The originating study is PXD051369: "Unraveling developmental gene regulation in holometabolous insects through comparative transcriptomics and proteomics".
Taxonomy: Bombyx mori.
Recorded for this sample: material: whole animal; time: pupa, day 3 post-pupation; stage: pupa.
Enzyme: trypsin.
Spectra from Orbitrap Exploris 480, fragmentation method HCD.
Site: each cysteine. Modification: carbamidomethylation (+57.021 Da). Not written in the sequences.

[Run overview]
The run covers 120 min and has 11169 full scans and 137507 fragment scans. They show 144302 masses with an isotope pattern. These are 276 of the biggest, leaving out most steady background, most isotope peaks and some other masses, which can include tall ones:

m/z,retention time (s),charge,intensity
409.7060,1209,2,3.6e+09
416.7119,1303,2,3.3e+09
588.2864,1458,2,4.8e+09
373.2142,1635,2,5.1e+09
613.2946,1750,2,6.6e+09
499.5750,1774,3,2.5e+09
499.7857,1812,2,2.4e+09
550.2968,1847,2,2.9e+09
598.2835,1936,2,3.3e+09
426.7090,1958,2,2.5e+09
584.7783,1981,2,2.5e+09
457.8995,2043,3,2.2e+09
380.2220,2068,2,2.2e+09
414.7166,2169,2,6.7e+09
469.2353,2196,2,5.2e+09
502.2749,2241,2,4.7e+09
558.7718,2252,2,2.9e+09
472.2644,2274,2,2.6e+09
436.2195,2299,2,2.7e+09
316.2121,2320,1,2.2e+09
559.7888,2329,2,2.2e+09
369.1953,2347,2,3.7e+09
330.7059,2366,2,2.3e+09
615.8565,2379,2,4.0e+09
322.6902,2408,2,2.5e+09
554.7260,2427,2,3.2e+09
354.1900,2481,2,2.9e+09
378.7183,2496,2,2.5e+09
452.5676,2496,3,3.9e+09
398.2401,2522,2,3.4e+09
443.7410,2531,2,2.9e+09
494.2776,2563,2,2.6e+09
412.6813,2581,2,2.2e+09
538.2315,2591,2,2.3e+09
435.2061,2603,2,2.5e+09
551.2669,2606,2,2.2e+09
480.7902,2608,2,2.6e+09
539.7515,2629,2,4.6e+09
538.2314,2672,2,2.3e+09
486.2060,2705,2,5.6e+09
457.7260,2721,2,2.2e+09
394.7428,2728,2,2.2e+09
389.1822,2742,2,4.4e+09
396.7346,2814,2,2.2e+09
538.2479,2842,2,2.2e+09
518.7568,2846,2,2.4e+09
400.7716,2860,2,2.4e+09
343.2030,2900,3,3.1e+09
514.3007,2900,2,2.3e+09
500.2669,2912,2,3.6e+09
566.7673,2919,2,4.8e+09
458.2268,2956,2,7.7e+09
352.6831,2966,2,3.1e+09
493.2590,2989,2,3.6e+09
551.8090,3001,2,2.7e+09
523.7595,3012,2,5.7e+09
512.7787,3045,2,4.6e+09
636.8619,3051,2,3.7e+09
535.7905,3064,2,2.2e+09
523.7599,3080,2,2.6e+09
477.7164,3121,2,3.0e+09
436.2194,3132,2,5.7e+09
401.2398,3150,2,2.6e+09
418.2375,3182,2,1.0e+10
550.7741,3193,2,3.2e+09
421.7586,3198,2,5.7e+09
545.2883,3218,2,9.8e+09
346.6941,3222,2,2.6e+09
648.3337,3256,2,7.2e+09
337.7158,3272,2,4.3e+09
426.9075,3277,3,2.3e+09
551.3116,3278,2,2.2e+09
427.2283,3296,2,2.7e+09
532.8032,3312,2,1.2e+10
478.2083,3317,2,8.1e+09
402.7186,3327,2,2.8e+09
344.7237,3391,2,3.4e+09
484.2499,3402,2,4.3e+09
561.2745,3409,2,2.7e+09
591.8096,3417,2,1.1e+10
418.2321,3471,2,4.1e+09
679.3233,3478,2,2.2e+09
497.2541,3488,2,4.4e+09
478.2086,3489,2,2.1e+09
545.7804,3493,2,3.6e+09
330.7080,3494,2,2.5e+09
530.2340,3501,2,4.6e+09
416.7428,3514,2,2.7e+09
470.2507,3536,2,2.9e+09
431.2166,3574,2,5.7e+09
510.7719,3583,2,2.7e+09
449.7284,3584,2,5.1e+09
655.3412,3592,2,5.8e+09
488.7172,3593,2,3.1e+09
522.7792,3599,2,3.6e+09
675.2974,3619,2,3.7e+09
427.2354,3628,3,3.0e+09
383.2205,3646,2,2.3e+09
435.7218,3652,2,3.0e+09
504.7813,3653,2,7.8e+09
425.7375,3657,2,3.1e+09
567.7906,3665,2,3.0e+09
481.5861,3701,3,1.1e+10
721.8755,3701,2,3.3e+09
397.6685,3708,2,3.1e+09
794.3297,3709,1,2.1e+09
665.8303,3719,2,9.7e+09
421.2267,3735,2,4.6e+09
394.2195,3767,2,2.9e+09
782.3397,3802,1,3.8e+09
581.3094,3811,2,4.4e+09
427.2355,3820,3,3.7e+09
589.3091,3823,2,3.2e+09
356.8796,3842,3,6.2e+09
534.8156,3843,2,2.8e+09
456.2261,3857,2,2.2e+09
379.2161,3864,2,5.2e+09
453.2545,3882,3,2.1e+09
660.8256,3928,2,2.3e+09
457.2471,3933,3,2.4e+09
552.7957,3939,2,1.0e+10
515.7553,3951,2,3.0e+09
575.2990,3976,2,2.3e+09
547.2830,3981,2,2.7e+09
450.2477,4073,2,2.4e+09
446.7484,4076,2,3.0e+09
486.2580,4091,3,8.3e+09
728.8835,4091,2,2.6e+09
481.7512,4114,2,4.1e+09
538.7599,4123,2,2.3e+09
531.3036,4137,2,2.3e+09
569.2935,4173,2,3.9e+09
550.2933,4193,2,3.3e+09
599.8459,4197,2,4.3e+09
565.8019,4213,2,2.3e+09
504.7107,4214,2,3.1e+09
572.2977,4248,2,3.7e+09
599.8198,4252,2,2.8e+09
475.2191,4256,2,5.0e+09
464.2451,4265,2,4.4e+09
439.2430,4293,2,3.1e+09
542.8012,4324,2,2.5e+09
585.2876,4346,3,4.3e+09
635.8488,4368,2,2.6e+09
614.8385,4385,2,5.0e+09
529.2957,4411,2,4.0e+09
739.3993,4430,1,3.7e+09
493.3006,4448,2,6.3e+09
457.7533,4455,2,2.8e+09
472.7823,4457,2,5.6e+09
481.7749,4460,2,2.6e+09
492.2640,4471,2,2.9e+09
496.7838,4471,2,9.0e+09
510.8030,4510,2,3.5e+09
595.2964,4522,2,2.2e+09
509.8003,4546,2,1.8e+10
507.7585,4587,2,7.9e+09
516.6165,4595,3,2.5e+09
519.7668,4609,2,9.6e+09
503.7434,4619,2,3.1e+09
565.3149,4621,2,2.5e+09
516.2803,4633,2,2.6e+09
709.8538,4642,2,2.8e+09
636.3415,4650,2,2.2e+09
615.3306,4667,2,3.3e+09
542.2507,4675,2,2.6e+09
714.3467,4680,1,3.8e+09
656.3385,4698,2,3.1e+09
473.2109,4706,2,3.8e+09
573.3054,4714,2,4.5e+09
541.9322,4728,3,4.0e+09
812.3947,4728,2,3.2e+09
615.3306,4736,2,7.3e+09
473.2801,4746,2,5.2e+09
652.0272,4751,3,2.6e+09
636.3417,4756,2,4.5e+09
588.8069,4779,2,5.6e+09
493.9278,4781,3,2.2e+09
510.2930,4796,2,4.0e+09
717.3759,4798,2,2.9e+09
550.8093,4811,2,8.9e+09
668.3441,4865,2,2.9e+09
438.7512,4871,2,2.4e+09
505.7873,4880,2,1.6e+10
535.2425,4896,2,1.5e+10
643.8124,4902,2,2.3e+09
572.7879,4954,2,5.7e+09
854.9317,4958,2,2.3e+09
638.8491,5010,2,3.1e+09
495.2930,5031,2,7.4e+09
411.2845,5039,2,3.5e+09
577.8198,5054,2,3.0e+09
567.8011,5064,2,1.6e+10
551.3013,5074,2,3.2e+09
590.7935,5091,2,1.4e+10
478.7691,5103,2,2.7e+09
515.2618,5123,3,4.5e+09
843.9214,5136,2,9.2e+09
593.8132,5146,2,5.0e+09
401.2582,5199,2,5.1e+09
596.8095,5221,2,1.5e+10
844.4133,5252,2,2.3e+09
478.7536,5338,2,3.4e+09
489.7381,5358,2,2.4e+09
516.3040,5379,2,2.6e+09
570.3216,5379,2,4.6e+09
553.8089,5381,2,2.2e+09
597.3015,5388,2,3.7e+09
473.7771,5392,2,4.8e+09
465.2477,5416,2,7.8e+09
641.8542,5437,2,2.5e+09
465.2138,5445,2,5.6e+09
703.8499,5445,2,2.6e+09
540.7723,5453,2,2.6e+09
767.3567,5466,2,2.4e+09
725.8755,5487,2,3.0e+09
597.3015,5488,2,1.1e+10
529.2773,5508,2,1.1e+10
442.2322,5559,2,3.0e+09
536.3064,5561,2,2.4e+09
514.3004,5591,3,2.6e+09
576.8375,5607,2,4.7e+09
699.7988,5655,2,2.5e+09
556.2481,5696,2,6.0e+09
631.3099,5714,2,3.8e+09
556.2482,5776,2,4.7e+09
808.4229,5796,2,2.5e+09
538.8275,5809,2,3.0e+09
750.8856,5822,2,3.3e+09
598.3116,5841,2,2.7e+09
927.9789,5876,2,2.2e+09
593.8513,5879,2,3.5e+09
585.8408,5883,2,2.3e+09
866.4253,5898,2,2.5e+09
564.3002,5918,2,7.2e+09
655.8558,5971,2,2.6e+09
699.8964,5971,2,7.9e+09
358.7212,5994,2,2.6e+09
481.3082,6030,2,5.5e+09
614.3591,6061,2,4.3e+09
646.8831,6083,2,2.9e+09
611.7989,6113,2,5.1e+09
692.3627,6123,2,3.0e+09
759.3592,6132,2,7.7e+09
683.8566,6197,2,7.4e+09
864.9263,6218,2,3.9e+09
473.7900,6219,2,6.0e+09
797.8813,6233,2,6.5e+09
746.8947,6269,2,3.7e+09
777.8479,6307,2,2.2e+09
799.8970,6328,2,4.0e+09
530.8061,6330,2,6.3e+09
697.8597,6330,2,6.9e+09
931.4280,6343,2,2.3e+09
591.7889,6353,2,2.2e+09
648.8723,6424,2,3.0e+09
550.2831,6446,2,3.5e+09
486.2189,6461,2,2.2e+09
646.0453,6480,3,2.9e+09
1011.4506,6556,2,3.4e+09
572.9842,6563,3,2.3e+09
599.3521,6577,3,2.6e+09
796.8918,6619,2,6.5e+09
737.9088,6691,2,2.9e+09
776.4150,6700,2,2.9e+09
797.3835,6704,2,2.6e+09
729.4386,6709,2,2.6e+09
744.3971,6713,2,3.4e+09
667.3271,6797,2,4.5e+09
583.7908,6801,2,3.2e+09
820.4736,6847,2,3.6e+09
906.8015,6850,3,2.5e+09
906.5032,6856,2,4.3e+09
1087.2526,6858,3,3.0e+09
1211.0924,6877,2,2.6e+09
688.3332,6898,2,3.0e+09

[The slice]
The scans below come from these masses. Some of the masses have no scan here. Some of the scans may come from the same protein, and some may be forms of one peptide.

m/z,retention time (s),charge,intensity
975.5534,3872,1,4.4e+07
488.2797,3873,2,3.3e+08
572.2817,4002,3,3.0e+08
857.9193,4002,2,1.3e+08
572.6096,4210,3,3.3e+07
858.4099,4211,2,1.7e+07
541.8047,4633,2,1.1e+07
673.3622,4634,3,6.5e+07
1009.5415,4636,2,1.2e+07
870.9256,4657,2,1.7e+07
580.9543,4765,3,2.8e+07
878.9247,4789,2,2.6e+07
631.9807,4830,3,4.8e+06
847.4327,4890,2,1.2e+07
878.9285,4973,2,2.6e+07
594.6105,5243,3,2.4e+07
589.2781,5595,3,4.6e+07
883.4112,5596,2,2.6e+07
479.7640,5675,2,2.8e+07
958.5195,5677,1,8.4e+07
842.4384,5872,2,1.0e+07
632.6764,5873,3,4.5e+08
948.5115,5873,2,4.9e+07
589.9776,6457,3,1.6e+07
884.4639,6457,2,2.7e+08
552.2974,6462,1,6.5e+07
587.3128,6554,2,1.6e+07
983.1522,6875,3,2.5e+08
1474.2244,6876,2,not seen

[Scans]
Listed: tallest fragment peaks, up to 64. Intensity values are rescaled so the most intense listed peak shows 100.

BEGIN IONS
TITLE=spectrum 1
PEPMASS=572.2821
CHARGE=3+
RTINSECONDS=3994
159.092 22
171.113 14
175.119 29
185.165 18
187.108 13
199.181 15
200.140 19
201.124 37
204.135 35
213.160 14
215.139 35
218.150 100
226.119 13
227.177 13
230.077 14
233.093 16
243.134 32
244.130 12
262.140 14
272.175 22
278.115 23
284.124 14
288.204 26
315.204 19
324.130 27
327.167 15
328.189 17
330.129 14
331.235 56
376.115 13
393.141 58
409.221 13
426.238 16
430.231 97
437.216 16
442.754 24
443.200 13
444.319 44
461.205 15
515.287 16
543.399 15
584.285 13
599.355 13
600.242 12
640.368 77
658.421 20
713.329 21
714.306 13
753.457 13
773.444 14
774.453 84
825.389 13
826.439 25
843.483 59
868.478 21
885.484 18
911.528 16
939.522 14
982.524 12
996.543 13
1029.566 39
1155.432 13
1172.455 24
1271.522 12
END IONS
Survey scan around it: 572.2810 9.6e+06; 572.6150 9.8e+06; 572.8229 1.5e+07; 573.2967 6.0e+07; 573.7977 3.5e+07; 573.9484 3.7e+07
Best candidate: LGEHFENDDDVIIAK
Est. probability: 99%
From: Protein disulfide-isomerase (PDI, Q9GPH2)
Labelled peaks: [(171.113, "b2+"), (200.140, "y2-H2O+"), (201.124, "y2-NH3+"), (218.150, "y2+"), (324.130, "GEH internal"), (328.189, "DVI internal"), (330.129, "DDV internal"), (331.235, "y3+"), (409.221, "a4+"), (437.216, "b4+"), (444.319, "y4+"), (584.285, "b5+"), (658.421, "y6+"), (713.329, "b6+"), (773.444, "y7+"), (1155.432, "b10-NH3+"), (1172.455, "b10+"), (1271.522, "b11+")]
Likely co-fragmented peptide: IWSRPWLGK (2+), giving y2+ 204.135, b6+ 826.439, y7+ 843.483, b7+ 939.522, b8+ 996.543, y8+ 1029.566

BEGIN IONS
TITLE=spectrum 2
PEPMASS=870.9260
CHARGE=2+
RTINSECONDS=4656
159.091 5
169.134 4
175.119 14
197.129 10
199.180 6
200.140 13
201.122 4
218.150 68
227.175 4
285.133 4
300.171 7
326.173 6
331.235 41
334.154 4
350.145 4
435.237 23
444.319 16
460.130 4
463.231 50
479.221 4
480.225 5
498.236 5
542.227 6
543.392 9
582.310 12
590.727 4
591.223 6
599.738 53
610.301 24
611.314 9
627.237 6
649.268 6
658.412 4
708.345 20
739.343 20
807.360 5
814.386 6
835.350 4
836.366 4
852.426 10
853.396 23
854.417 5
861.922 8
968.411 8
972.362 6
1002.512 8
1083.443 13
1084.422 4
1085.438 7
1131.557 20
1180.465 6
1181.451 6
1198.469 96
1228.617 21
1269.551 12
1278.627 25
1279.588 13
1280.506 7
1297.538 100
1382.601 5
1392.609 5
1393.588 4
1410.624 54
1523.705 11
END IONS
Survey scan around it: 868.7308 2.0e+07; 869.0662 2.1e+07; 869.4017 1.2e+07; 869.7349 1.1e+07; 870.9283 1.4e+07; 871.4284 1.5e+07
Best candidate: unknown

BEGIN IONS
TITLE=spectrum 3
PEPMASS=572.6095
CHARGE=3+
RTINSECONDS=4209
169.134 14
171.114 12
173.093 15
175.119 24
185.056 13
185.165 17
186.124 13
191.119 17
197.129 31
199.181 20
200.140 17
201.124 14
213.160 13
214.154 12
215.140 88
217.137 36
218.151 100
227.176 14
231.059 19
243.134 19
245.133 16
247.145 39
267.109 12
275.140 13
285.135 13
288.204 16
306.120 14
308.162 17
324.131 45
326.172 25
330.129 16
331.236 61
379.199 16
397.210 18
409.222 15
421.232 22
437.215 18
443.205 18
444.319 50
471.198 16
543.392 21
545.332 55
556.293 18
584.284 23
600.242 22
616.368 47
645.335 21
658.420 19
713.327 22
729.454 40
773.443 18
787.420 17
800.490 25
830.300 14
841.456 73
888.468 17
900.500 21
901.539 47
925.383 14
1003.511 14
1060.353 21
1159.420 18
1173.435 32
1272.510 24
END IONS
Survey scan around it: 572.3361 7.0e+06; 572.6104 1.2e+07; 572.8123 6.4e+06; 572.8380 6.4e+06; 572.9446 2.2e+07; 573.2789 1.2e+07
Relative to scan 1, the neutral mass is about 0.98 Da heavier. Recurring here: scan 1's b4+, b5+, b6+, y2+, y3+, y4+, y6+ and y7+. Shifted by that mass: scan 1's b10+ to 1173.435, b11+ to 1272.510.
Best candidate: LGEHFEN(+0.98)DDDVIIAK
Est. probability: 99%
From: Protein disulfide-isomerase (PDI, Q9GPH2)
Labelled peaks: [(171.114, "b2+"), (200.140, "y2-H2O+"), (201.124, "y2-NH3+"), (218.151, "y2+"), (306.120, "GEH-H2O internal"), (324.131, "GEH internal"), (330.129, "DDV internal"), (331.236, "y3+"), (409.222, "a4+"), (437.215, "b4+"), (444.319, "y4+"), (471.198, "GEHF internal"), (543.392, "y5+"), (556.293, "a5+"), (584.284, "b5+"), (658.420, "y6+"), (713.327, "b6+"), (773.443, "y7+"), (888.468, "y8+"), (1173.435, "b10+"), (1272.510, "b11+")]

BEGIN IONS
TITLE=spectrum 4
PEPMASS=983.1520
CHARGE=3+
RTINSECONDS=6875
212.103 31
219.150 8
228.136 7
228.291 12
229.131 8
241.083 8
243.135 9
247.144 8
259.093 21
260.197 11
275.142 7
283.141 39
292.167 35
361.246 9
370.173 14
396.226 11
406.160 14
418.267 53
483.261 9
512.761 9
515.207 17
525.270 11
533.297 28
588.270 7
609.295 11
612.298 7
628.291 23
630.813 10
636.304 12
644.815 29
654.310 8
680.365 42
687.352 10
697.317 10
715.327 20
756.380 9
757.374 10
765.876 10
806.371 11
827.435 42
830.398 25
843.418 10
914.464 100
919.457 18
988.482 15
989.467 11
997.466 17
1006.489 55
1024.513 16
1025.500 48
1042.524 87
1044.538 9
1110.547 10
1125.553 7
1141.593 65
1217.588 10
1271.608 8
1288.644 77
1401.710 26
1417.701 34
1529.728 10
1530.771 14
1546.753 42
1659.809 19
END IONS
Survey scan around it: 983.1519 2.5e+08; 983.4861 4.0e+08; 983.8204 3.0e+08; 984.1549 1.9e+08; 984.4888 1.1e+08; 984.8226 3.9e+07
Best candidate: YKPSSNELSPNAIEEFVQSFFDGTLK
Est. probability: 99%
From: Protein disulfide-isomerase (PDI, Q9GPH2)
Labelled peaks: [(212.103, "PN internal"), (219.150, "FV-CO internal"), (228.136, "VQ internal"), (241.083, "EE-H2O internal"), (243.135, "EL internal"), (247.144, "FV internal"), (259.093, "EE internal"), (260.197, "y2+"), (275.142, "b2-NH3+"), (283.141, "PNA internal"), (292.167, "b2+"), (361.246, "y3+"), (370.173, "SPNA internal"), (396.226, "PNAI internal"), (406.160, "EEF internal"), (418.267, "y4+"), (512.761, "y9-H2O++"), (525.270, "PNAIE internal"), (533.297, "y5+"), (609.295, "b11++"), (636.304, "b12-NH3++"), (644.815, "b12++"), (654.310, "PNAIEE internal"), (680.365, "y6+"), (757.374, "b14-NH3++"), (765.876, "b14++"), (806.371, "b7+"), (827.435, "y7+"), (830.398, "b15++"), (914.464, "y8+"), (919.457, "b8+"), (988.482, "b9-H2O+"), (989.467, "b9-NH3+"), (1006.489, "b9+"), (1024.513, "y9-H2O+"), (1025.500, "y9-NH3+"), (1042.524, "y9+"), (1125.553, "b20-H2O++"), (1141.593, "y10+"), (1217.588, "b11+"), (1271.608, "b12-NH3+"), (1401.710, "b13+"), (1417.701, "y12+"), (1529.728, "y13-NH3+"), (1530.771, "b14+"), (1546.753, "y13+"), (1659.809, "b15+")]

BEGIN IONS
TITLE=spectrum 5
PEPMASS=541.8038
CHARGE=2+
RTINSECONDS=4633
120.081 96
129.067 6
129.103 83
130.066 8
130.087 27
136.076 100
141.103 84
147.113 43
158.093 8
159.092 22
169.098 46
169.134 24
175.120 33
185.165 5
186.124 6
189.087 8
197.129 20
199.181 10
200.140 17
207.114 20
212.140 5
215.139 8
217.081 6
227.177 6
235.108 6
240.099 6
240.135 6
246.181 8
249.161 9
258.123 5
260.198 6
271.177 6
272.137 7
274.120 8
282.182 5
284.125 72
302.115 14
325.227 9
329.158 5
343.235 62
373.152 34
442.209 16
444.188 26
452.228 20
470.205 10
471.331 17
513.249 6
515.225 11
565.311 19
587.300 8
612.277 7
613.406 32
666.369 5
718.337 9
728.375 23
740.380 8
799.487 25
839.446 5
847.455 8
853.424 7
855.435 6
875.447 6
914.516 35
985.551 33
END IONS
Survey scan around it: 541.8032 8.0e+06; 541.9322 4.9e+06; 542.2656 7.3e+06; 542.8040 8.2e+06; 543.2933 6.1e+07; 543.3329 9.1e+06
Best candidate: PADWAAKPVK
Est. probability: 99%
From: Protein disulfide-isomerase (PDI, Q9GPH2)
Labelled peaks: [(129.103, "y1-H2O+"), (130.087, "y1-NH3+"), (141.103, "a2+"), (147.113, "y1+"), (159.092, "imm W"), (169.098, "b2+"), (169.134, "PV-CO internal"), (197.129, "PV internal"), (200.140, "AK internal"), (246.181, "y2+"), (258.123, "WA internal"), (271.177, "AAK internal"), (274.120, "DW-CO internal"), (284.125, "b3+"), (302.115, "DW internal"), (325.227, "y3-H2O+"), (343.235, "y3+"), (373.152, "ADW internal"), (442.209, "a4+"), (444.188, "ADWA internal"), (470.205, "b4+"), (471.331, "y4+"), (612.277, "b6+"), (613.406, "y6+"), (740.380, "b7+"), (799.487, "y7+"), (914.516, "y8+"), (985.551, "y9+")]

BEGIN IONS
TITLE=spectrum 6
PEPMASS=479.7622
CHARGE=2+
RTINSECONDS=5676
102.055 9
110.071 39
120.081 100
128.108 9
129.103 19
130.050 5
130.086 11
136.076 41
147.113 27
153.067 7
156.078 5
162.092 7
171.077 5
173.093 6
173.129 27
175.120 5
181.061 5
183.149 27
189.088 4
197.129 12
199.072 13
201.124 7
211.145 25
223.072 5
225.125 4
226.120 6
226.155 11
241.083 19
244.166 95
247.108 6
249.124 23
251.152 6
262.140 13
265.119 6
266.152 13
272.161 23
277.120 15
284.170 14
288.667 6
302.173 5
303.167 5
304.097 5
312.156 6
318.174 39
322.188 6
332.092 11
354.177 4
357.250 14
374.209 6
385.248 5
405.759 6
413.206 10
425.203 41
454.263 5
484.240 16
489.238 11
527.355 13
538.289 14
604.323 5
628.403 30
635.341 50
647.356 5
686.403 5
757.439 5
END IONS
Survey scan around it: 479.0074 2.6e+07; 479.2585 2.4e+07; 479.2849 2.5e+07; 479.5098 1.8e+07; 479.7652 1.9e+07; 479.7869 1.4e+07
Best candidate: (-17.03)-QLVPIYDK
Est. probability: 90%
From: Protein disulfide-isomerase (PDI, Q9GPH2)
Labelled peaks: [(129.103, "y1-H2O+"), (130.086, "y1-NH3+"), (136.076, "imm Y"), (147.113, "y1+"), (197.129, "a2+"), (225.125, "b2+"), (262.140, "y2+"), (318.174, "y5++"), (374.209, "PIY internal"), (425.203, "y3+"), (489.238, "PIYD internal"), (538.289, "y4+"), (635.341, "y5+")]

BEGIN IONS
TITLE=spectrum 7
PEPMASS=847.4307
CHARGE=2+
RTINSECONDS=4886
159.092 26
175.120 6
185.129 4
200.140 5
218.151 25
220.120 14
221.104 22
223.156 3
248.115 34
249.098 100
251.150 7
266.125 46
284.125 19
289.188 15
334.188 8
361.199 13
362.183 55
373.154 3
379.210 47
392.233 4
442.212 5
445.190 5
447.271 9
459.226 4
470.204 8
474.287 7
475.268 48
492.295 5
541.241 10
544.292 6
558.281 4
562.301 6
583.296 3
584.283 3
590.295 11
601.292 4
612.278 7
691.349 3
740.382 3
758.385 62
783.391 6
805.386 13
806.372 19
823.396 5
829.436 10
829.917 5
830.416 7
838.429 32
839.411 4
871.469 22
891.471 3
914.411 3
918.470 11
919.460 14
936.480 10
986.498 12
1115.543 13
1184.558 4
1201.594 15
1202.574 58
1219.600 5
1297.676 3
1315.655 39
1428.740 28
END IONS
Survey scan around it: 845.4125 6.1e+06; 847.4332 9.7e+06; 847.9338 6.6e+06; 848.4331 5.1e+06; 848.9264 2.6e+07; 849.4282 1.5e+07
Best candidate: QHLLSEDLPADWAAK
Est. probability: 99%
From: Protein disulfide-isomerase (PDI, Q9GPH2)
Labelled peaks: [(159.092, "imm W"), (200.140, "y2-H2O+"), (218.151, "y2+"), (223.156, "HL-CO internal"), (248.115, "b2-H2O+"), (249.098, "b2-NH3+"), (251.150, "HL internal"), (266.125, "b2+"), (284.125, "PAD internal"), (289.188, "y3+"), (361.199, "b3-H2O+"), (362.183, "b3-NH3+"), (373.154, "ADW internal"), (379.210, "b3+"), (470.204, "PADW internal"), (474.287, "b4-H2O+"), (475.268, "y4+"), (492.295, "b4+"), (541.241, "PADWA internal"), (562.301, "b5-NH3+"), (590.295, "y5+"), (601.292, "b11-H2O++"), (612.278, "PADWAA internal"), (691.349, "b6-NH3+"), (740.382, "y7-H2O+"), (758.385, "y7+"), (805.386, "b7-H2O+"), (806.372, "b7-NH3+"), (823.396, "b7+"), (838.429, "prec-H2O++"), (871.469, "y8+"), (918.470, "b8-H2O+"), (919.460, "b8-NH3+"), (936.480, "b8+"), (986.498, "y9+"), (1115.543, "y10+"), (1184.558, "y11-H2O+"), (1201.594, "b11-H2O+"), (1202.574, "y11+"), (1219.600, "b11+"), (1315.655, "y12+"), (1428.740, "y13+")]

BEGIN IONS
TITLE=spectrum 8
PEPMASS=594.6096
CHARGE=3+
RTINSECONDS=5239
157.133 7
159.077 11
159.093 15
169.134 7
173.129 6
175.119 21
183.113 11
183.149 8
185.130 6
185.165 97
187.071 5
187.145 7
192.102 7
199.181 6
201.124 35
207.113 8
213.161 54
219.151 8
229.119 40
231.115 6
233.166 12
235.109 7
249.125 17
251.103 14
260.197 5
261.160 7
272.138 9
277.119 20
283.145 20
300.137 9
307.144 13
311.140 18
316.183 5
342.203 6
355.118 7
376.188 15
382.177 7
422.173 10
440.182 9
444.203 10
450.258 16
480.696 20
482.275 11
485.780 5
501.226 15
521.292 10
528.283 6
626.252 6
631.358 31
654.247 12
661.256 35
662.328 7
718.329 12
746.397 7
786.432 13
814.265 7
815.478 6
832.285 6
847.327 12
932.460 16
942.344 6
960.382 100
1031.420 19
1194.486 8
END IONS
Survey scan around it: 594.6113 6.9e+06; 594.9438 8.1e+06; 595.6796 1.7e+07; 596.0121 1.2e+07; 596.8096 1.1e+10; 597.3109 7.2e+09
Best candidate: VLVEFYAP(+15.99)WCGHCK
Est. probability: 55%
Other contenders: VLVEFYAPW(+15.99)CGHCK (35%)
These differ only in where the modification sits.
From: Protein disulfide-isomerase (PDI, Q9GPH2)
Labelled peaks, taking the likeliest candidate: [(159.093, "imm W"), (185.165, "a2+"), (201.124, "VE-CO internal"), (207.113, "YA-CO internal"), (213.161, "b2+"), (229.119, "VE internal"), (235.109, "YA internal"), (249.125, "EF-CO internal"), (272.138, "P(+15.99)W-CO internal"), (277.119, "EF internal"), (283.145, "FY-CO internal"), (300.137, "P(+15.99)W internal"), (307.144, "y2+"), (311.140, "FY internal"), (342.203, "LVE internal"), (355.118, "CGH internal"), (376.188, "VEF internal"), (382.177, "FYA internal"), (422.173, "EFY-H2O internal"), (440.182, "EFY internal"), (444.203, "y3+"), (480.696, "y7++"), (501.226, "y4+"), (654.247, "P(+15.99)WCGH internal"), (661.256, "y5+"), (847.327, "y6+"), (960.382, "y7+"), (1031.420, "y8+"), (1194.486, "y9+")]

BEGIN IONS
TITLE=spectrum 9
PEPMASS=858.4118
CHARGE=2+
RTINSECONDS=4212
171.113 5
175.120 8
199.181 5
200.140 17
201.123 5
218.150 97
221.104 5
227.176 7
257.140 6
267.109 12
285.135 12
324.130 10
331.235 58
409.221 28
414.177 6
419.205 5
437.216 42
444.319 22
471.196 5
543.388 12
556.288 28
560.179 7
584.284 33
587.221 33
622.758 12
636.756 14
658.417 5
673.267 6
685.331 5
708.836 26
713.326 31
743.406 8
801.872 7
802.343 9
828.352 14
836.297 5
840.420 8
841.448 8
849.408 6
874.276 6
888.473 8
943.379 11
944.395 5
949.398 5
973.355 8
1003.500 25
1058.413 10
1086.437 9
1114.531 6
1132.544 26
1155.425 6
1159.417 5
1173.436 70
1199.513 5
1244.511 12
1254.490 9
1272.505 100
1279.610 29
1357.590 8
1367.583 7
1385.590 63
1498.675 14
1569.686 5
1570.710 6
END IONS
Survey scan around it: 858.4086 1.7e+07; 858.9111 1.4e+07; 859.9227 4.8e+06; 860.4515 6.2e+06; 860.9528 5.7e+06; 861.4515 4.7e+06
Same neutral mass as scan 3, at another charge and at about the same time. Recurring here: scan 3's b10+, b11+, y2+, y3+, y4+, y5+, y6+ and y8+.
Best candidate: LGEHFEN(+0.98)DDDVIIAK
Est. probability: 99%
From: Protein disulfide-isomerase (PDI, Q9GPH2)
Labelled peaks: [(171.113, "b2+"), (199.181, "II-CO internal"), (200.140, "y2-H2O+"), (201.123, "y2-NH3+"), (218.150, "y2+"), (227.176, "II internal"), (257.140, "HF-CO internal"), (267.109, "EH internal"), (285.135, "HF internal"), (324.130, "GEH internal"), (331.235, "y3+"), (409.221, "a4+"), (414.177, "EHF internal"), (419.205, "b4-H2O+"), (437.216, "b4+"), (444.319, "y4+"), (543.388, "y5+"), (556.288, "a5+"), (584.284, "b5+"), (587.221, "b10++"), (636.756, "b11++"), (658.417, "y6+"), (685.331, "a6+"), (708.836, "y12++"), (713.326, "b6+"), (801.872, "y14++"), (828.352, "b7+"), (849.408, "prec-H2O++"), (888.473, "y8+"), (943.379, "b8+"), (1003.500, "y9+"), (1058.413, "b9+"), (1114.531, "y10-H2O+"), (1132.544, "y10+"), (1155.425, "b10-H2O+"), (1173.436, "b10+"), (1244.511, "a11+"), (1254.490, "b11-H2O+"), (1272.505, "b11+"), (1279.610, "y11+"), (1357.590, "a12+"), (1367.583, "b12-H2O+"), (1385.590, "b12+"), (1498.675, "b13+")]

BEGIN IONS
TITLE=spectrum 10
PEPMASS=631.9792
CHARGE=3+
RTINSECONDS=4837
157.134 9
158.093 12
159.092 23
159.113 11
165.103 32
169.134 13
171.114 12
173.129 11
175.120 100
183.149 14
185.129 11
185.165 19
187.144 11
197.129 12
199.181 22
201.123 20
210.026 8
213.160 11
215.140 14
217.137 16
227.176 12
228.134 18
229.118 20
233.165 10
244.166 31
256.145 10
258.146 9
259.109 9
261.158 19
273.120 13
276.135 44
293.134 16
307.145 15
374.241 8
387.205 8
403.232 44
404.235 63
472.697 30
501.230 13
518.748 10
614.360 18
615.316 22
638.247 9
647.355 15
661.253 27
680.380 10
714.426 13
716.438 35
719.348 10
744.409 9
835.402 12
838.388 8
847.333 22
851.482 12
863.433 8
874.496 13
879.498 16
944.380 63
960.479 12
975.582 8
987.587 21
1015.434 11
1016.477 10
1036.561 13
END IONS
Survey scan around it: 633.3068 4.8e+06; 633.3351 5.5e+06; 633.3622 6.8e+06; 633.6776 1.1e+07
Best candidate: KVLVEFYAPWCGHCK
Est. probability: 95%
From: Protein disulfide-isomerase (PDI, Q9GPH2)
Labelled peaks: [(159.092, "imm W"), (307.145, "y2+"), (472.697, "y7++"), (501.230, "y4+"), (638.247, "PWCGH internal"), (661.253, "y5+"), (716.438, "b6+"), (847.333, "y6+"), (879.498, "b7+"), (944.380, "y7+"), (1015.434, "y8+")]

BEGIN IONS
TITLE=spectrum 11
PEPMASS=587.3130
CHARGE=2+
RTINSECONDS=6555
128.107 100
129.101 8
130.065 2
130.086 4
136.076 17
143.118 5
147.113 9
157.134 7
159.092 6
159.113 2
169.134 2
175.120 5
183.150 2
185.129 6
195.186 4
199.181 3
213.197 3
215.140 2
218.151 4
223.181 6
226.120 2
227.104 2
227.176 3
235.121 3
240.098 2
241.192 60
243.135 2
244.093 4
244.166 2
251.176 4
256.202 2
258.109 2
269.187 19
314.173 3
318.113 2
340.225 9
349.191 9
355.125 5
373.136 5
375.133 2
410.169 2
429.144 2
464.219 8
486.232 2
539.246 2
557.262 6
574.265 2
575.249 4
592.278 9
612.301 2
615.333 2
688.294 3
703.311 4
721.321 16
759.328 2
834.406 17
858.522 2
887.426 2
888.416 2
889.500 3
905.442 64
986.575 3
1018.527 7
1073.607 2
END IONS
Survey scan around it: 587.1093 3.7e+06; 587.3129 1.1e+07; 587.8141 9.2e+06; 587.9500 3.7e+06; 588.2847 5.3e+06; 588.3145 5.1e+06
Best candidate: (+42.01)-LIALEQDMAK
Est. probability: 75%
From: Protein disulfide-isomerase (PDI, Q9GPH2), if the peptide is right
Labelled peaks: [(128.107, "a1+"), (129.101, "y1-H2O+"), (130.086, "y1-NH3+"), (147.113, "y1+"), (157.134, "IA-CO internal"), (185.129, "IA internal"), (215.140, "LE-CO internal"), (218.151, "y2+"), (240.098, "EQ-H2O internal"), (241.192, "a2+"), (243.135, "LE internal"), (244.093, "QD internal"), (251.176, "b2-H2O+"), (258.109, "EQ internal"), (269.187, "b2+"), (314.173, "ALE internal"), (318.113, "DMA internal"), (340.225, "b3+"), (349.191, "y3+"), (355.125, "EQD-H2O internal"), (373.136, "EQD internal"), (375.133, "QDM internal"), (464.219, "y4+"), (574.265, "y5-H2O+"), (575.249, "y5-NH3+"), (592.278, "y5+"), (703.311, "y6-H2O+"), (721.321, "y6+"), (834.406, "y7+"), (887.426, "y8-H2O+"), (888.416, "y8-NH3+"), (905.442, "y8+"), (1018.527, "y9+")]

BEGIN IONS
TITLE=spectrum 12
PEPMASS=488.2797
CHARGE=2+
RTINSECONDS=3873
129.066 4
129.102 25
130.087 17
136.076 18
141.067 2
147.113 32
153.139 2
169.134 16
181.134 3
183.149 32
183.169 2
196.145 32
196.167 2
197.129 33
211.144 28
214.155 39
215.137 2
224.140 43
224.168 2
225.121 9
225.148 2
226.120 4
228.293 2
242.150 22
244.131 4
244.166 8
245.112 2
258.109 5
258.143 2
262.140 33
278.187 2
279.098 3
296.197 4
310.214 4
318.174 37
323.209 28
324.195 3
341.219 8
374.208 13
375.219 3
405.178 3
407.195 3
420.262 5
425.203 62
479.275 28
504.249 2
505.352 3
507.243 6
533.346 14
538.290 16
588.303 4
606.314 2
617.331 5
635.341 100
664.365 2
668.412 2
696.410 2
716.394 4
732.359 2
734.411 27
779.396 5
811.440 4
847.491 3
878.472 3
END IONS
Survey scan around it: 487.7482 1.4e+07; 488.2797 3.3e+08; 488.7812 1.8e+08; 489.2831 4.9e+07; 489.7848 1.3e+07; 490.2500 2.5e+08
Relative to scan 6, the neutral mass is about 17.03 Da heavier. The peaks in common include that scan's y1+, y2+, y3+, y4+, y5+ and y5++.
Best candidate: QLVPIYDK
Est. probability: 99%
From: Protein disulfide-isomerase (PDI, Q9GPH2)
Labelled peaks: [(129.102, "y1-H2O+"), (130.087, "y1-NH3+"), (136.076, "imm Y"), (147.113, "y1+"), (169.134, "VP-CO internal"), (183.149, "PI-CO internal"), (197.129, "VP internal"), (211.144, "PI internal"), (214.155, "a2+"), (224.140, "b2-H2O+"), (225.121, "b2-NH3+"), (242.150, "b2+"), (244.131, "y2-H2O+"), (245.112, "y2-NH3+"), (262.140, "y2+"), (279.098, "YD internal"), (310.214, "LVP internal"), (318.174, "y5++"), (323.209, "b3-H2O+"), (324.195, "b3-NH3+"), (341.219, "b3+"), (374.208, "PIY internal"), (407.195, "y3-H2O+"), (420.262, "b4-H2O+"), (425.203, "y3+"), (479.275, "prec-H2O++"), (533.346, "b5-H2O+"), (538.290, "y4+"), (617.331, "y5-H2O+"), (635.341, "y5+"), (696.410, "b6-H2O+"), (716.394, "y6-H2O+"), (734.411, "y6+"), (811.440, "b7-H2O+"), (847.491, "y7+")]

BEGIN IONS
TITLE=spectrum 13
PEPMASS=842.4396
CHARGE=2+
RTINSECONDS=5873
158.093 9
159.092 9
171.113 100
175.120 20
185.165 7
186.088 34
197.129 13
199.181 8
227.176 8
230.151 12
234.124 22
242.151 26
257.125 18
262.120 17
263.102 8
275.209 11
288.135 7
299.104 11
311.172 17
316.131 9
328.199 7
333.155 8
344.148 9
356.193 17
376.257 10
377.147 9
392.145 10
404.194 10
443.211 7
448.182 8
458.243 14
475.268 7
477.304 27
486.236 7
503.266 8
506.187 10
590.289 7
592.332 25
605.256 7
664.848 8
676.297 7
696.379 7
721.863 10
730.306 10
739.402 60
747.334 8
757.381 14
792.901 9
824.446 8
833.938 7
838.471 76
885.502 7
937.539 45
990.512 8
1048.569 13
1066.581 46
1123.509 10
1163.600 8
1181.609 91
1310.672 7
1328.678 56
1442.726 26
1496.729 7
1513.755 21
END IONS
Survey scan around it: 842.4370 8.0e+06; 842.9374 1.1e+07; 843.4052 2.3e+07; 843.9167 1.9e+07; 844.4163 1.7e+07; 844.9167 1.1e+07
Best candidate: VAANFDEVVFDTTKK
Est. probability: 90%
From: Protein disulfide-isomerase (PDI, Q9GPH2)
Labelled peaks: [(158.093, "AN-CO internal"), (171.113, "b2+"), (186.088, "AN internal"), (230.151, "TK internal"), (234.124, "NF-CO internal"), (242.151, "b3+"), (257.125, "AAN internal"), (262.120, "NF internal"), (263.102, "FD internal"), (275.209, "y2+"), (328.199, "a4+"), (333.155, "ANF internal"), (344.148, "DEV internal"), (356.193, "b4+"), (376.257, "y3+"), (377.147, "NFD internal"), (392.145, "FDE internal"), (404.194, "AANF internal"), (448.182, "ANFD internal"), (475.268, "a5+"), (477.304, "y4+"), (486.236, "b5-NH3+"), (503.266, "b5+"), (506.187, "NFDE internal"), (592.332, "y5+"), (664.848, "y11++"), (721.863, "y12++"), (730.306, "b7-NH3+"), (739.402, "y6+"), (747.334, "b7+"), (757.381, "y13++"), (792.901, "y14++"), (838.471, "y7+"), (937.539, "y8+"), (1048.569, "y9-H2O+"), (1066.581, "y9+"), (1163.600, "y10-H2O+"), (1181.609, "y10+"), (1310.672, "y11-H2O+"), (1328.678, "y11+"), (1442.726, "y12+"), (1496.729, "y13-NH3+"), (1513.755, "y13+")]

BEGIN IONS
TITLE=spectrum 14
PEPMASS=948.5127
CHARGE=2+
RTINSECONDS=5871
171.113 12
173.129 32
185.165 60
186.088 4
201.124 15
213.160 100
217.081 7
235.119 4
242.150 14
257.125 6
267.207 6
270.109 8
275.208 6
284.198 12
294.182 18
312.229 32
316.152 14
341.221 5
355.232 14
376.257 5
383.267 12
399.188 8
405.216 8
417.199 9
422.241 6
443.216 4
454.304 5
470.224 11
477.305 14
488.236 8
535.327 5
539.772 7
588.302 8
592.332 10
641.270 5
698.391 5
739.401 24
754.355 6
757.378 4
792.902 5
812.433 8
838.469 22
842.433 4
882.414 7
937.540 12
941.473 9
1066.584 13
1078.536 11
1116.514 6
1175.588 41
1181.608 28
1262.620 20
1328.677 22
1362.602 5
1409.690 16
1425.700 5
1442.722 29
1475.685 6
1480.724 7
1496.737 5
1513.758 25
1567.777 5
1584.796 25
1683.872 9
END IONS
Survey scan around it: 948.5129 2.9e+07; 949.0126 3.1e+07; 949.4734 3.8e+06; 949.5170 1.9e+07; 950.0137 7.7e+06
Compared with scan 13, the neutral mass is about 212.15 Da heavier. The two peak together, so the shorter may have broken off the longer in the ion source. Shared peaks include scan 13's y8+, y9+, y10+, y11+, y12+, y13+, y13++ and y14++. Shifted by that mass: that scan's b2+ to 383.267 (b4+ here), b3+ to 454.304 (b5+ here).
Best candidate: VLVAANFDEVVFDTTKK
Est. probability: 99%
From: Protein disulfide-isomerase (PDI, Q9GPH2)
Labelled peaks: [(171.113, "VA internal"), (185.165, "a2+"), (186.088, "AN internal"), (213.160, "b2+"), (217.081, "DT internal"), (242.150, "VAA internal"), (257.125, "AAN internal"), (275.208, "y2+"), (284.198, "LVA internal"), (312.229, "b3+"), (355.232, "LVAA internal"), (376.257, "y3+"), (383.267, "b4+"), (443.216, "DEVV internal"), (454.304, "b5+"), (477.305, "y4+"), (592.332, "y5+"), (698.391, "b7-NH3+"), (739.401, "y6+"), (757.378, "y13++"), (792.902, "y14++"), (812.433, "b8-H2O+"), (838.469, "y7+"), (842.433, "y15++"), (937.540, "y8+"), (941.473, "b9-H2O+"), (1066.584, "y9+"), (1181.608, "y10+"), (1328.677, "y11+"), (1425.700, "y12-NH3+"), (1442.722, "y12+"), (1496.737, "y13-NH3+"), (1513.758, "y13+"), (1567.777, "y14-NH3+"), (1584.796, "y14+"), (1683.872, "y15+")]

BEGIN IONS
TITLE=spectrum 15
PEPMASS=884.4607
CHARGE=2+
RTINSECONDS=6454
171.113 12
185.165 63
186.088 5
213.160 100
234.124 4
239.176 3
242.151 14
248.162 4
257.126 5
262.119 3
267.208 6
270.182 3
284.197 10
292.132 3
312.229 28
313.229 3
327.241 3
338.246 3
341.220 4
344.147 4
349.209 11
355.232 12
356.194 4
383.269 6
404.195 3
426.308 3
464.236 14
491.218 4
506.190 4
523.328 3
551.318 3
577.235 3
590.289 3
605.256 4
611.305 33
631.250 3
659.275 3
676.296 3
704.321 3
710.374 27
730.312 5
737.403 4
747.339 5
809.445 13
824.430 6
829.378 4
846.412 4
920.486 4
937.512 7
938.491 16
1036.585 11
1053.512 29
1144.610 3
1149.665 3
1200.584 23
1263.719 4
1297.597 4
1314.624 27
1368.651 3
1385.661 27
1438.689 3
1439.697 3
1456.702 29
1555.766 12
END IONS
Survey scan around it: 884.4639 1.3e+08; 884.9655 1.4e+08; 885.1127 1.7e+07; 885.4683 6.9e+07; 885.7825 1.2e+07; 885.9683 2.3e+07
Relative to scan 14, the neutral mass is about 128.10 Da lighter. The peaks in common include scan 14's b2+, b3+ and b4+. Shifted by that mass: that scan's y4+ to 349.209 (y3+ here), y5+ to 464.236 (y4+ here), y6+ to 611.305 (y5+ here), y7+ to 710.374 (y6+ here), y8+ to 809.445 (y7+ here).
Best candidate: VLVAANFDEVVFDTTK
Est. probability: 99%
From: Protein disulfide-isomerase (PDI, Q9GPH2)
Labelled peaks: [(171.113, "VA internal"), (185.165, "a2+"), (186.088, "AN internal"), (213.160, "b2+"), (234.124, "NF-CO internal"), (242.151, "VAA internal"), (248.162, "y2+"), (257.126, "AAN internal"), (262.119, "NF internal"), (284.197, "LVA internal"), (312.229, "b3+"), (344.147, "DEV internal"), (349.209, "y3+"), (355.232, "LVAA internal"), (356.194, "VAAN internal"), (383.269, "b4+"), (404.195, "AANF internal"), (464.236, "y4+"), (491.218, "FDEV internal"), (506.190, "NFDE internal"), (551.318, "b6-NH3+"), (611.305, "y5+"), (710.374, "y6+"), (809.445, "y7+"), (938.491, "y8+"), (1053.512, "y9+"), (1200.584, "y10+"), (1297.597, "y11-NH3+"), (1314.624, "y11+"), (1385.661, "y12+"), (1438.689, "y13-H2O+"), (1439.697, "y13-H2O+ M+1"), (1456.702, "y13+"), (1555.766, "y14+")]
Likely co-fragmented peptide: VLYQNIVLSGGSTLFR (2+), giving y8+ 824.430, y9+ 937.512, y10+ 1036.585, y11+ 1149.665

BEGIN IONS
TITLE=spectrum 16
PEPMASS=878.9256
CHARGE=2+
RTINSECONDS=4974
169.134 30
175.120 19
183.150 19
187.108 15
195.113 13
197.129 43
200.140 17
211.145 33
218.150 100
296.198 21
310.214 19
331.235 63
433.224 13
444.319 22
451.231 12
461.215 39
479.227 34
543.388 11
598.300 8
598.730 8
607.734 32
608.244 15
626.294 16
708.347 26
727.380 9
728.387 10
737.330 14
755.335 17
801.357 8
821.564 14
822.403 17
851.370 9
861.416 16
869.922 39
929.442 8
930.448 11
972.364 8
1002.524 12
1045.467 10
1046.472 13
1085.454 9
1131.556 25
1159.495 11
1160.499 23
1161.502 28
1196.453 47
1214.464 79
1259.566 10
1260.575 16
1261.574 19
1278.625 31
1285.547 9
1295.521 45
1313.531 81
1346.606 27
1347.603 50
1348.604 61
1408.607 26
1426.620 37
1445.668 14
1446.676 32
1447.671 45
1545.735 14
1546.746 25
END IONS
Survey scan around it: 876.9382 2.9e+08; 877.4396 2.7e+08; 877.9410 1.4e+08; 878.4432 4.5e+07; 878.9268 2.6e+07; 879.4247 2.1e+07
Against scan 1, the neutral mass is about 42.01 Da heavier. Shared peaks include scan 1's y2+, y3+ and y4+. Moved by the same mass: that scan's b4+ to 479.227, b5+ to 626.294, b6+ to 755.335, b10+ to 1214.464, b11+ to 1313.531.
Best candidate: (+42.01)-LGEHFENDDDVIIAK
Est. probability: 70%
From: Protein disulfide-isomerase (PDI, Q9GPH2), if the peptide is right
Labelled peaks: [(195.113, "b2-H2O+"), (200.140, "y2-H2O+"), (218.150, "y2+"), (331.235, "y3+"), (444.319, "y4+"), (451.231, "a4+"), (461.215, "b4-H2O+"), (479.227, "b4+"), (543.388, "y5+"), (598.300, "a5+"), (598.730, "b10-H2O++"), (607.734, "b10++"), (626.294, "b5+"), (708.347, "y12++"), (737.330, "b6-H2O+"), (755.335, "b6+"), (851.370, "b7-H2O+"), (869.922, "prec-H2O++"), (1131.556, "y10+"), (1196.453, "b10-H2O+"), (1214.464, "b10+"), (1278.625, "y11+"), (1295.521, "b11-H2O+"), (1313.531, "b11+"), (1408.607, "b12-H2O+"), (1426.620, "b12+")]

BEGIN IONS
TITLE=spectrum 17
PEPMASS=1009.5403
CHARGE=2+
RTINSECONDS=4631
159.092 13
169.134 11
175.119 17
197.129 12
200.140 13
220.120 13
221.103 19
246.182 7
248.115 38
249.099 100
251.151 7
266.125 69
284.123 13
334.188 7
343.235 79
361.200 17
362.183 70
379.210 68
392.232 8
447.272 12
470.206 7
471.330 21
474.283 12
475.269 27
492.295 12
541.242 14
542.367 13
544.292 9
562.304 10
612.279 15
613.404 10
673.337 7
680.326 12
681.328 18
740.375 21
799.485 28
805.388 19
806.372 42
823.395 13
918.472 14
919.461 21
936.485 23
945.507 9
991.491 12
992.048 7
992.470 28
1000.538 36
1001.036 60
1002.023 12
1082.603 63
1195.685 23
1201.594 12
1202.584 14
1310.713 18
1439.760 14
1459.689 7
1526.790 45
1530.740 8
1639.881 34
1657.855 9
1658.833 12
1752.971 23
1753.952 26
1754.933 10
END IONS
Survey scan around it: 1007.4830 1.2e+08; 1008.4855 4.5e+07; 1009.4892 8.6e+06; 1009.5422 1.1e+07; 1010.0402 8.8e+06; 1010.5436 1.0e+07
Compared with scan 7, the neutral mass is about 324.22 Da heavier. Shared peaks include scan 7's b2+, b3+, b4+, b7+ and b8+. Shifted by that mass: scan 7's y2+ to 542.367 (y5+ here), y3+ to 613.404 (y6+ here), y4+ to 799.485 (y7+ here), y7+ to 1082.603 (y10+ here), y8+ to 1195.685 (y11+ here).
Best candidate: QHLLSEDLPADWAAKPVK
Est. probability: 99%
From: Protein disulfide-isomerase (PDI, Q9GPH2)
Labelled peaks: [(159.092, "imm W"), (169.134, "PV-CO internal"), (197.129, "PV internal"), (200.140, "AK internal"), (246.182, "y2+"), (248.115, "b2-H2O+"), (249.099, "b2-NH3+"), (251.151, "HL internal"), (266.125, "b2+"), (284.123, "PAD internal"), (343.235, "y3+"), (361.200, "b3-H2O+"), (362.183, "b3-NH3+"), (379.210, "b3+"), (470.206, "PADW internal"), (471.330, "y4+"), (474.283, "b4-H2O+"), (475.269, "b4-NH3+"), (492.295, "b4+"), (541.242, "PADWA internal"), (542.367, "y5+"), (562.304, "b5-NH3+"), (612.279, "PADWAA internal"), (613.404, "y6+"), (799.485, "y7+"), (805.388, "b7-H2O+"), (806.372, "b7-NH3+"), (823.395, "b7+"), (918.472, "b8-H2O+"), (919.461, "b8-NH3+"), (936.485, "b8+"), (945.507, "y17++"), (1000.538, "prec-H2O++"), (1001.036, "prec-NH3++"), (1082.603, "y10+"), (1195.685, "y11+"), (1201.594, "b11-H2O+"), (1310.713, "y12+"), (1439.760, "y13+"), (1459.689, "b13-NH3+"), (1526.790, "y14+"), (1530.740, "b14-NH3+"), (1639.881, "y15+"), (1658.833, "b15-NH3+"), (1752.971, "y16+")]

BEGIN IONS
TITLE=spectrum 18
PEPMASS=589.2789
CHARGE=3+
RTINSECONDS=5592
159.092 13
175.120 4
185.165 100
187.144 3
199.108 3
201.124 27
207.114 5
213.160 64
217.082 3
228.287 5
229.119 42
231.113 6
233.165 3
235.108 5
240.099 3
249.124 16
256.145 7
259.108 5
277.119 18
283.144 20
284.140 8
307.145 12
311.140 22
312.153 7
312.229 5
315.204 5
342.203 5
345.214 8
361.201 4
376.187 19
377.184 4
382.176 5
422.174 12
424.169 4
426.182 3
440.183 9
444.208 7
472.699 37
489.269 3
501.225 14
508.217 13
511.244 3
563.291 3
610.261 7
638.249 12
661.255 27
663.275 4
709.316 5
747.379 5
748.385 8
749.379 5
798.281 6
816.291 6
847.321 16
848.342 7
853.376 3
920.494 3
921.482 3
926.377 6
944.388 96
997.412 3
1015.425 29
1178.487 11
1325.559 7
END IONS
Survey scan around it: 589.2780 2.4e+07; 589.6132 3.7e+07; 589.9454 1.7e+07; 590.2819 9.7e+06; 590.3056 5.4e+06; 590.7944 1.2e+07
Against scan 10, the neutral mass is about 128.10 Da lighter. The peaks in common include scan 10's y2+, y4+, y5+, y7+, y7++ and y8+.
Best candidate: VLVEFYAPWCGHCK
Est. probability: 99%
From: Protein disulfide-isomerase (PDI, Q9GPH2)
Labelled peaks: [(159.092, "imm W"), (185.165, "a2+"), (201.124, "VE-CO internal"), (207.114, "YA-CO internal"), (213.160, "b2+"), (229.119, "VE internal"), (235.108, "YA internal"), (249.124, "EF-CO internal"), (256.145, "PW-CO internal"), (259.108, "EF-H2O internal"), (277.119, "EF internal"), (283.144, "FY-CO internal"), (284.140, "PW internal"), (307.145, "y2+"), (311.140, "FY internal"), (312.229, "b3+"), (342.203, "LVE internal"), (376.187, "VEF internal"), (382.176, "FYA internal"), (422.174, "EFY-H2O internal"), (424.169, "y6++"), (440.183, "EFY internal"), (472.699, "y7++"), (489.269, "LVEF internal"), (501.225, "y4+"), (508.217, "y8++"), (638.249, "PWCGH internal"), (661.255, "y5+"), (798.281, "PWCGHC internal"), (944.388, "y7+"), (1015.425, "y8+"), (1178.487, "y9+"), (1325.559, "y10+")]

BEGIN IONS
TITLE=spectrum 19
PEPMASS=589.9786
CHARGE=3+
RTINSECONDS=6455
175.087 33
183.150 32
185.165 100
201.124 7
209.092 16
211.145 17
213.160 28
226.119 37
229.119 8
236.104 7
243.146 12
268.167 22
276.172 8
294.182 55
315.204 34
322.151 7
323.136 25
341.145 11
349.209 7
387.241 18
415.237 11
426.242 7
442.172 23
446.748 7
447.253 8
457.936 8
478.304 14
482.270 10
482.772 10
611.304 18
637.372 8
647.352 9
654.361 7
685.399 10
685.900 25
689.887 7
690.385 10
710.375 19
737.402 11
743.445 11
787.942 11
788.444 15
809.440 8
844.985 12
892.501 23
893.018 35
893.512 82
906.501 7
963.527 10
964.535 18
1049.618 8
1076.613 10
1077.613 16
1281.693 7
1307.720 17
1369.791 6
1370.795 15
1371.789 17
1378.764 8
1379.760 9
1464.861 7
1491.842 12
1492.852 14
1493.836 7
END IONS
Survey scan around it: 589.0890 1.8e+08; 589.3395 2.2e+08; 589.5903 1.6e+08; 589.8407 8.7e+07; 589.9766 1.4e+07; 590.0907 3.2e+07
Same neutral mass as scan 15, in a different charge state and at about the same time. The peaks in common include that scan's b2+, y3+, y5+, y6+ and y7+.
Best candidate: VLVAANFDEVVFDTTK
Est. probability: 90%
From: Protein disulfide-isomerase (PDI, Q9GPH2)
Labelled peaks: [(185.165, "a2+"), (213.160, "b2+"), (349.209, "y3+"), (611.304, "y5+"), (710.375, "y6+"), (809.440, "y7+")]

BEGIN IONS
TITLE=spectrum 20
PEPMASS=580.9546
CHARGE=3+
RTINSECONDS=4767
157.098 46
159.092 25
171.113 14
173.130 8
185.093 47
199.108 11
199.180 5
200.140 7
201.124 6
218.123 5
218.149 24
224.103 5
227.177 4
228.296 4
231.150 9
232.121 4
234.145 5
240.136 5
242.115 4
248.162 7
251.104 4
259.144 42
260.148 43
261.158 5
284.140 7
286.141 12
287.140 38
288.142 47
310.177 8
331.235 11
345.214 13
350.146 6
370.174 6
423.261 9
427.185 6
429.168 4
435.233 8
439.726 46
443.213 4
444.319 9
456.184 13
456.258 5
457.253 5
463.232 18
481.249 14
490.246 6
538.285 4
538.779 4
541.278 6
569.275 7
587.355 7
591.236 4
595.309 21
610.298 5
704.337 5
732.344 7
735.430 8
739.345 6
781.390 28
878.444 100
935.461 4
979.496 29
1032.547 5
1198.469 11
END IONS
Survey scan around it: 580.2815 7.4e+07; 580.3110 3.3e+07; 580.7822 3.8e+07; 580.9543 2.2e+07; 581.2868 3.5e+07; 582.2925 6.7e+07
Best candidate: (+26.02)-LGEHFENDDDVIIAK
Est. probability: 25%
From: Protein disulfide-isomerase (PDI, Q9GPH2), if the peptide is right
Labelled peaks: [(200.140, "y2-H2O+"), (201.124, "y2-NH3+"), (218.149, "y2+"), (232.121, "b4++"), (331.235, "y3+"), (370.174, "b6++"), (435.233, "a4+"), (444.319, "y4+"), (463.232, "b4+"), (610.298, "b5+"), (739.345, "b6+"), (1198.469, "b10+")]

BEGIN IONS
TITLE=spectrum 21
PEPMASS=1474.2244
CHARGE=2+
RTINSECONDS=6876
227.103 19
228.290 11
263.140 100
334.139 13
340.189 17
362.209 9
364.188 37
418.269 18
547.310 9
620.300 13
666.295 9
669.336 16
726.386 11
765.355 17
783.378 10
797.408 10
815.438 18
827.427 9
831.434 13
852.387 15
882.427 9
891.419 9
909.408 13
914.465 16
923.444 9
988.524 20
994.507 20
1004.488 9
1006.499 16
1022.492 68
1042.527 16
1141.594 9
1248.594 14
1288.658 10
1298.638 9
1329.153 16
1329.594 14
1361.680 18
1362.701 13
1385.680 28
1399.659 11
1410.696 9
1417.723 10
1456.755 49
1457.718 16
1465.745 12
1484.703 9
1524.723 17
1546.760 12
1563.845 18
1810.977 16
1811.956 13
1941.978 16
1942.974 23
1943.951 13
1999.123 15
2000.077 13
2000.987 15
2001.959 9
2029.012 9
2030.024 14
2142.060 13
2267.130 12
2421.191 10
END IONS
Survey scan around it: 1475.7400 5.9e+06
The same neutral mass as scan 4, in a different charge state and at about the same time. Shared peaks include that scan's b9+, y4+, y7+, y8+, y9+, y10+, y12+ and y13+.
Best candidate: YKPSSNELSPNAIEEFVQSFFDGTLK
Est. probability: 90%
From: Protein disulfide-isomerase (PDI, Q9GPH2)
Labelled peaks: [(418.269, "y4+"), (765.355, "y13-NH3++"), (827.427, "y7+"), (914.465, "y8+"), (1006.499, "b9+"), (1042.527, "y9+"), (1141.594, "y10+"), (1288.658, "y11+"), (1417.723, "y12+"), (1465.745, "prec-NH3++"), (1546.760, "y13+"), (1941.978, "y17+"), (1942.974, "y17+ M+1"), (2029.012, "y18+"), (2030.024, "y18+ M+1"), (2142.060, "y19+")]

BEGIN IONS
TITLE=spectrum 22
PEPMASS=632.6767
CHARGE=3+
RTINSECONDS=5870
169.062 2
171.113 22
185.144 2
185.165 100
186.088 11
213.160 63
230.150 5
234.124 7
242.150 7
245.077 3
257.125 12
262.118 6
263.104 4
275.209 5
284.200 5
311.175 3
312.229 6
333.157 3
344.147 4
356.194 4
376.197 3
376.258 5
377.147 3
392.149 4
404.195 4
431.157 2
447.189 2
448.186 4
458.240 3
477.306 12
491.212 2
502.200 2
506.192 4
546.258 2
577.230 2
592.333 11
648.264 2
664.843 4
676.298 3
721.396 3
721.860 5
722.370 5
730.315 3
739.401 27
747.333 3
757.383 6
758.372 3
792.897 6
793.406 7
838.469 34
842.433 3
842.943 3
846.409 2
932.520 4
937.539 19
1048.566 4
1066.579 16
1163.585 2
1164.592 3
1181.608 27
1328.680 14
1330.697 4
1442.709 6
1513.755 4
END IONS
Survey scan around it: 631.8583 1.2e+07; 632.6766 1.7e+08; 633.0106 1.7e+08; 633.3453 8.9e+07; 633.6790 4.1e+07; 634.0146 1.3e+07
Same neutral mass as scan 14, in a different charge state and at about the same time. The peaks in common include that scan's y9+, y10+, y11+, y12+, y13+, y13++, y14++ and y15++.
Best candidate: VLVAANFDEVVFDTTKK
Est. probability: 99%
From: Protein disulfide-isomerase (PDI, Q9GPH2)
Labelled peaks: [(171.113, "VA internal"), (185.165, "a2+"), (186.088, "AN internal"), (213.160, "b2+"), (230.150, "y4-H2O++"), (234.124, "NF-CO internal"), (242.150, "VAA internal"), (245.077, "DE internal"), (257.125, "AAN internal"), (262.118, "NF internal"), (263.104, "FD internal"), (275.209, "y2+"), (284.200, "LVA internal"), (312.229, "b3+"), (333.157, "ANF internal"), (344.147, "DEV internal"), (356.194, "VAAN internal"), (376.258, "y3+"), (377.147, "NFD internal"), (392.149, "FDE internal"), (404.195, "AANF internal"), (448.186, "ANFD internal"), (477.306, "y4+"), (491.212, "FDEV internal"), (506.192, "NFDE internal"), (592.333, "y5+"), (664.843, "y11++"), (721.396, "y6-H2O+"), (721.860, "y12++"), (722.370, "y6-NH3+"), (739.401, "y6+"), (757.383, "y13++"), (792.897, "y14++"), (838.469, "y7+"), (842.433, "y15++"), (937.539, "y8+"), (1048.566, "y9-H2O+"), (1066.579, "y9+"), (1164.592, "y10-NH3+"), (1181.608, "y10+"), (1328.680, "y11+"), (1442.709, "y12+"), (1513.755, "y13+")]

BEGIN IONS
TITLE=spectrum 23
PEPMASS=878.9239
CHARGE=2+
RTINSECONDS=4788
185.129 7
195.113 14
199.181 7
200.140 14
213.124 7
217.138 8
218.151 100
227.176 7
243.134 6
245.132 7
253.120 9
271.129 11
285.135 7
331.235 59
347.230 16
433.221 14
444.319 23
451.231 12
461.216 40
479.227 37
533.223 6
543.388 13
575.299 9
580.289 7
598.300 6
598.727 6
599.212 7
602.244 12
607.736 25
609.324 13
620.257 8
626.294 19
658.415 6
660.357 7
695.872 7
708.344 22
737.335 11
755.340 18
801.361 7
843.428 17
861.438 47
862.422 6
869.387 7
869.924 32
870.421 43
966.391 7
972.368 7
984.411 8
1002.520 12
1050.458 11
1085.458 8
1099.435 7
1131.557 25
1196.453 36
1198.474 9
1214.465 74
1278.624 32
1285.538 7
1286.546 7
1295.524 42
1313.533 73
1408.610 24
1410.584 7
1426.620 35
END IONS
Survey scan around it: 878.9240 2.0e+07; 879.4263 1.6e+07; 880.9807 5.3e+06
Relative to scan 1, this peptide measures about 42.01 Da heavier. Shared peaks include that scan's y2+, y3+, y4+ and y6+. Shifted by that mass: that scan's b2+ to 213.124, b4+ to 479.227, b5+ to 626.294, b6+ to 755.340, b10+ to 1214.465.
Best candidate: (+42.01)-LGEHFENDDDVIIAK
Est. probability: 75%
From: Protein disulfide-isomerase (PDI, Q9GPH2), if the peptide is right
Labelled peaks: [(185.129, "a2+"), (195.113, "b2-H2O+"), (199.181, "II-CO internal"), (200.140, "y2-H2O+"), (213.124, "b2+"), (218.151, "y2+"), (227.176, "II internal"), (285.135, "HF internal"), (331.235, "y3+"), (444.319, "y4+"), (451.231, "a4+"), (461.216, "b4-H2O+"), (479.227, "b4+"), (543.388, "y5+"), (598.300, "a5+"), (598.727, "b10-H2O++"), (607.736, "b10++"), (626.294, "b5+"), (658.415, "y6+"), (708.344, "y12++"), (737.335, "b6-H2O+"), (755.340, "b6+"), (869.387, "b7+"), (869.924, "prec-H2O++"), (870.421, "prec-H2O++ M+1"), (966.391, "b8-H2O+"), (984.411, "b8+"), (1002.520, "y9+"), (1099.435, "b9+"), (1131.557, "y10+"), (1196.453, "b10-H2O+"), (1214.465, "b10+"), (1278.624, "y11+"), (1285.538, "a11+"), (1286.546, "a11+ M+1"), (1295.524, "b11-H2O+"), (1313.533, "b11+"), (1408.610, "b12-H2O+"), (1426.620, "b12+")]

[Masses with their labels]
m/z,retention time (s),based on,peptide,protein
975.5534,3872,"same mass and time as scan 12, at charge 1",QLVPIYDK,PDI
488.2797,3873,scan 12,QLVPIYDK,PDI
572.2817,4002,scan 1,LGEHFENDDDVIIAK,PDI
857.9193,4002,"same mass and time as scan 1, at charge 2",LGEHFENDDDVIIAK,PDI
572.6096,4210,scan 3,LGEHFEN(+0.98)DDDVIIAK,PDI
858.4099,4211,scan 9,LGEHFEN(+0.98)DDDVIIAK,PDI
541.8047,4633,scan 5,PADWAAKPVK,PDI
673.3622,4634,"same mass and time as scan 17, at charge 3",QHLLSEDLPADWAAKPVK,PDI
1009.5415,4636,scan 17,QHLLSEDLPADWAAKPVK,PDI
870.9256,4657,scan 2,no label,-
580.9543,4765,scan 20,(+26.02)-LGEHFENDDDVIIAK (only a guess),"PDI, if the peptide is right"
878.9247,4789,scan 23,(+42.01)-LGEHFENDDDVIIAK (uncertain),"PDI, if the peptide is right"
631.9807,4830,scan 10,KVLVEFYAPWCGHCK,PDI
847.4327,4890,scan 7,QHLLSEDLPADWAAK,PDI
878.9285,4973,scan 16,(+42.01)-LGEHFENDDDVIIAK (uncertain),"PDI, if the peptide is right"
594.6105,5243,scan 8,VLVEFYAP(+15.99)WCGHCK (site uncertain),PDI
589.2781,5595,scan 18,VLVEFYAPWCGHCK,PDI
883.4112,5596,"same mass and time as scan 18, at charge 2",VLVEFYAPWCGHCK,PDI
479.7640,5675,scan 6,(-17.03)-QLVPIYDK,PDI
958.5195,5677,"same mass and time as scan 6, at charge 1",(-17.03)-QLVPIYDK,PDI
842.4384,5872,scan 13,VAANFDEVVFDTTKK,PDI
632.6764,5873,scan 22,VLVAANFDEVVFDTTKK,PDI
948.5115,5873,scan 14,VLVAANFDEVVFDTTKK,PDI
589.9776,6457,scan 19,VLVAANFDEVVFDTTK,PDI
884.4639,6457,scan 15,VLVAANFDEVVFDTTK,PDI
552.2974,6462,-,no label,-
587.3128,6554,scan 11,(+42.01)-LIALEQDMAK (uncertain),"PDI, if the peptide is right"
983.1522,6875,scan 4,YKPSSNELSPNAIEEFVQSFFDGTLK,PDI
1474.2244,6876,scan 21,YKPSSNELSPNAIEEFVQSFFDGTLK,PDI

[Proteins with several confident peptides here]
- Scans 1, 3, 4, 5, 6, 7, 8, 9, 10, 12, 13, 14, 15, 17, 18, 19, 21 and 22: 11 peptides of Protein disulfide-isomerase (PDI, Q9GPH2). These scans cover residues 325-422 of its 494 residues. Scans 11, 16, 20 and 23 may belong here too.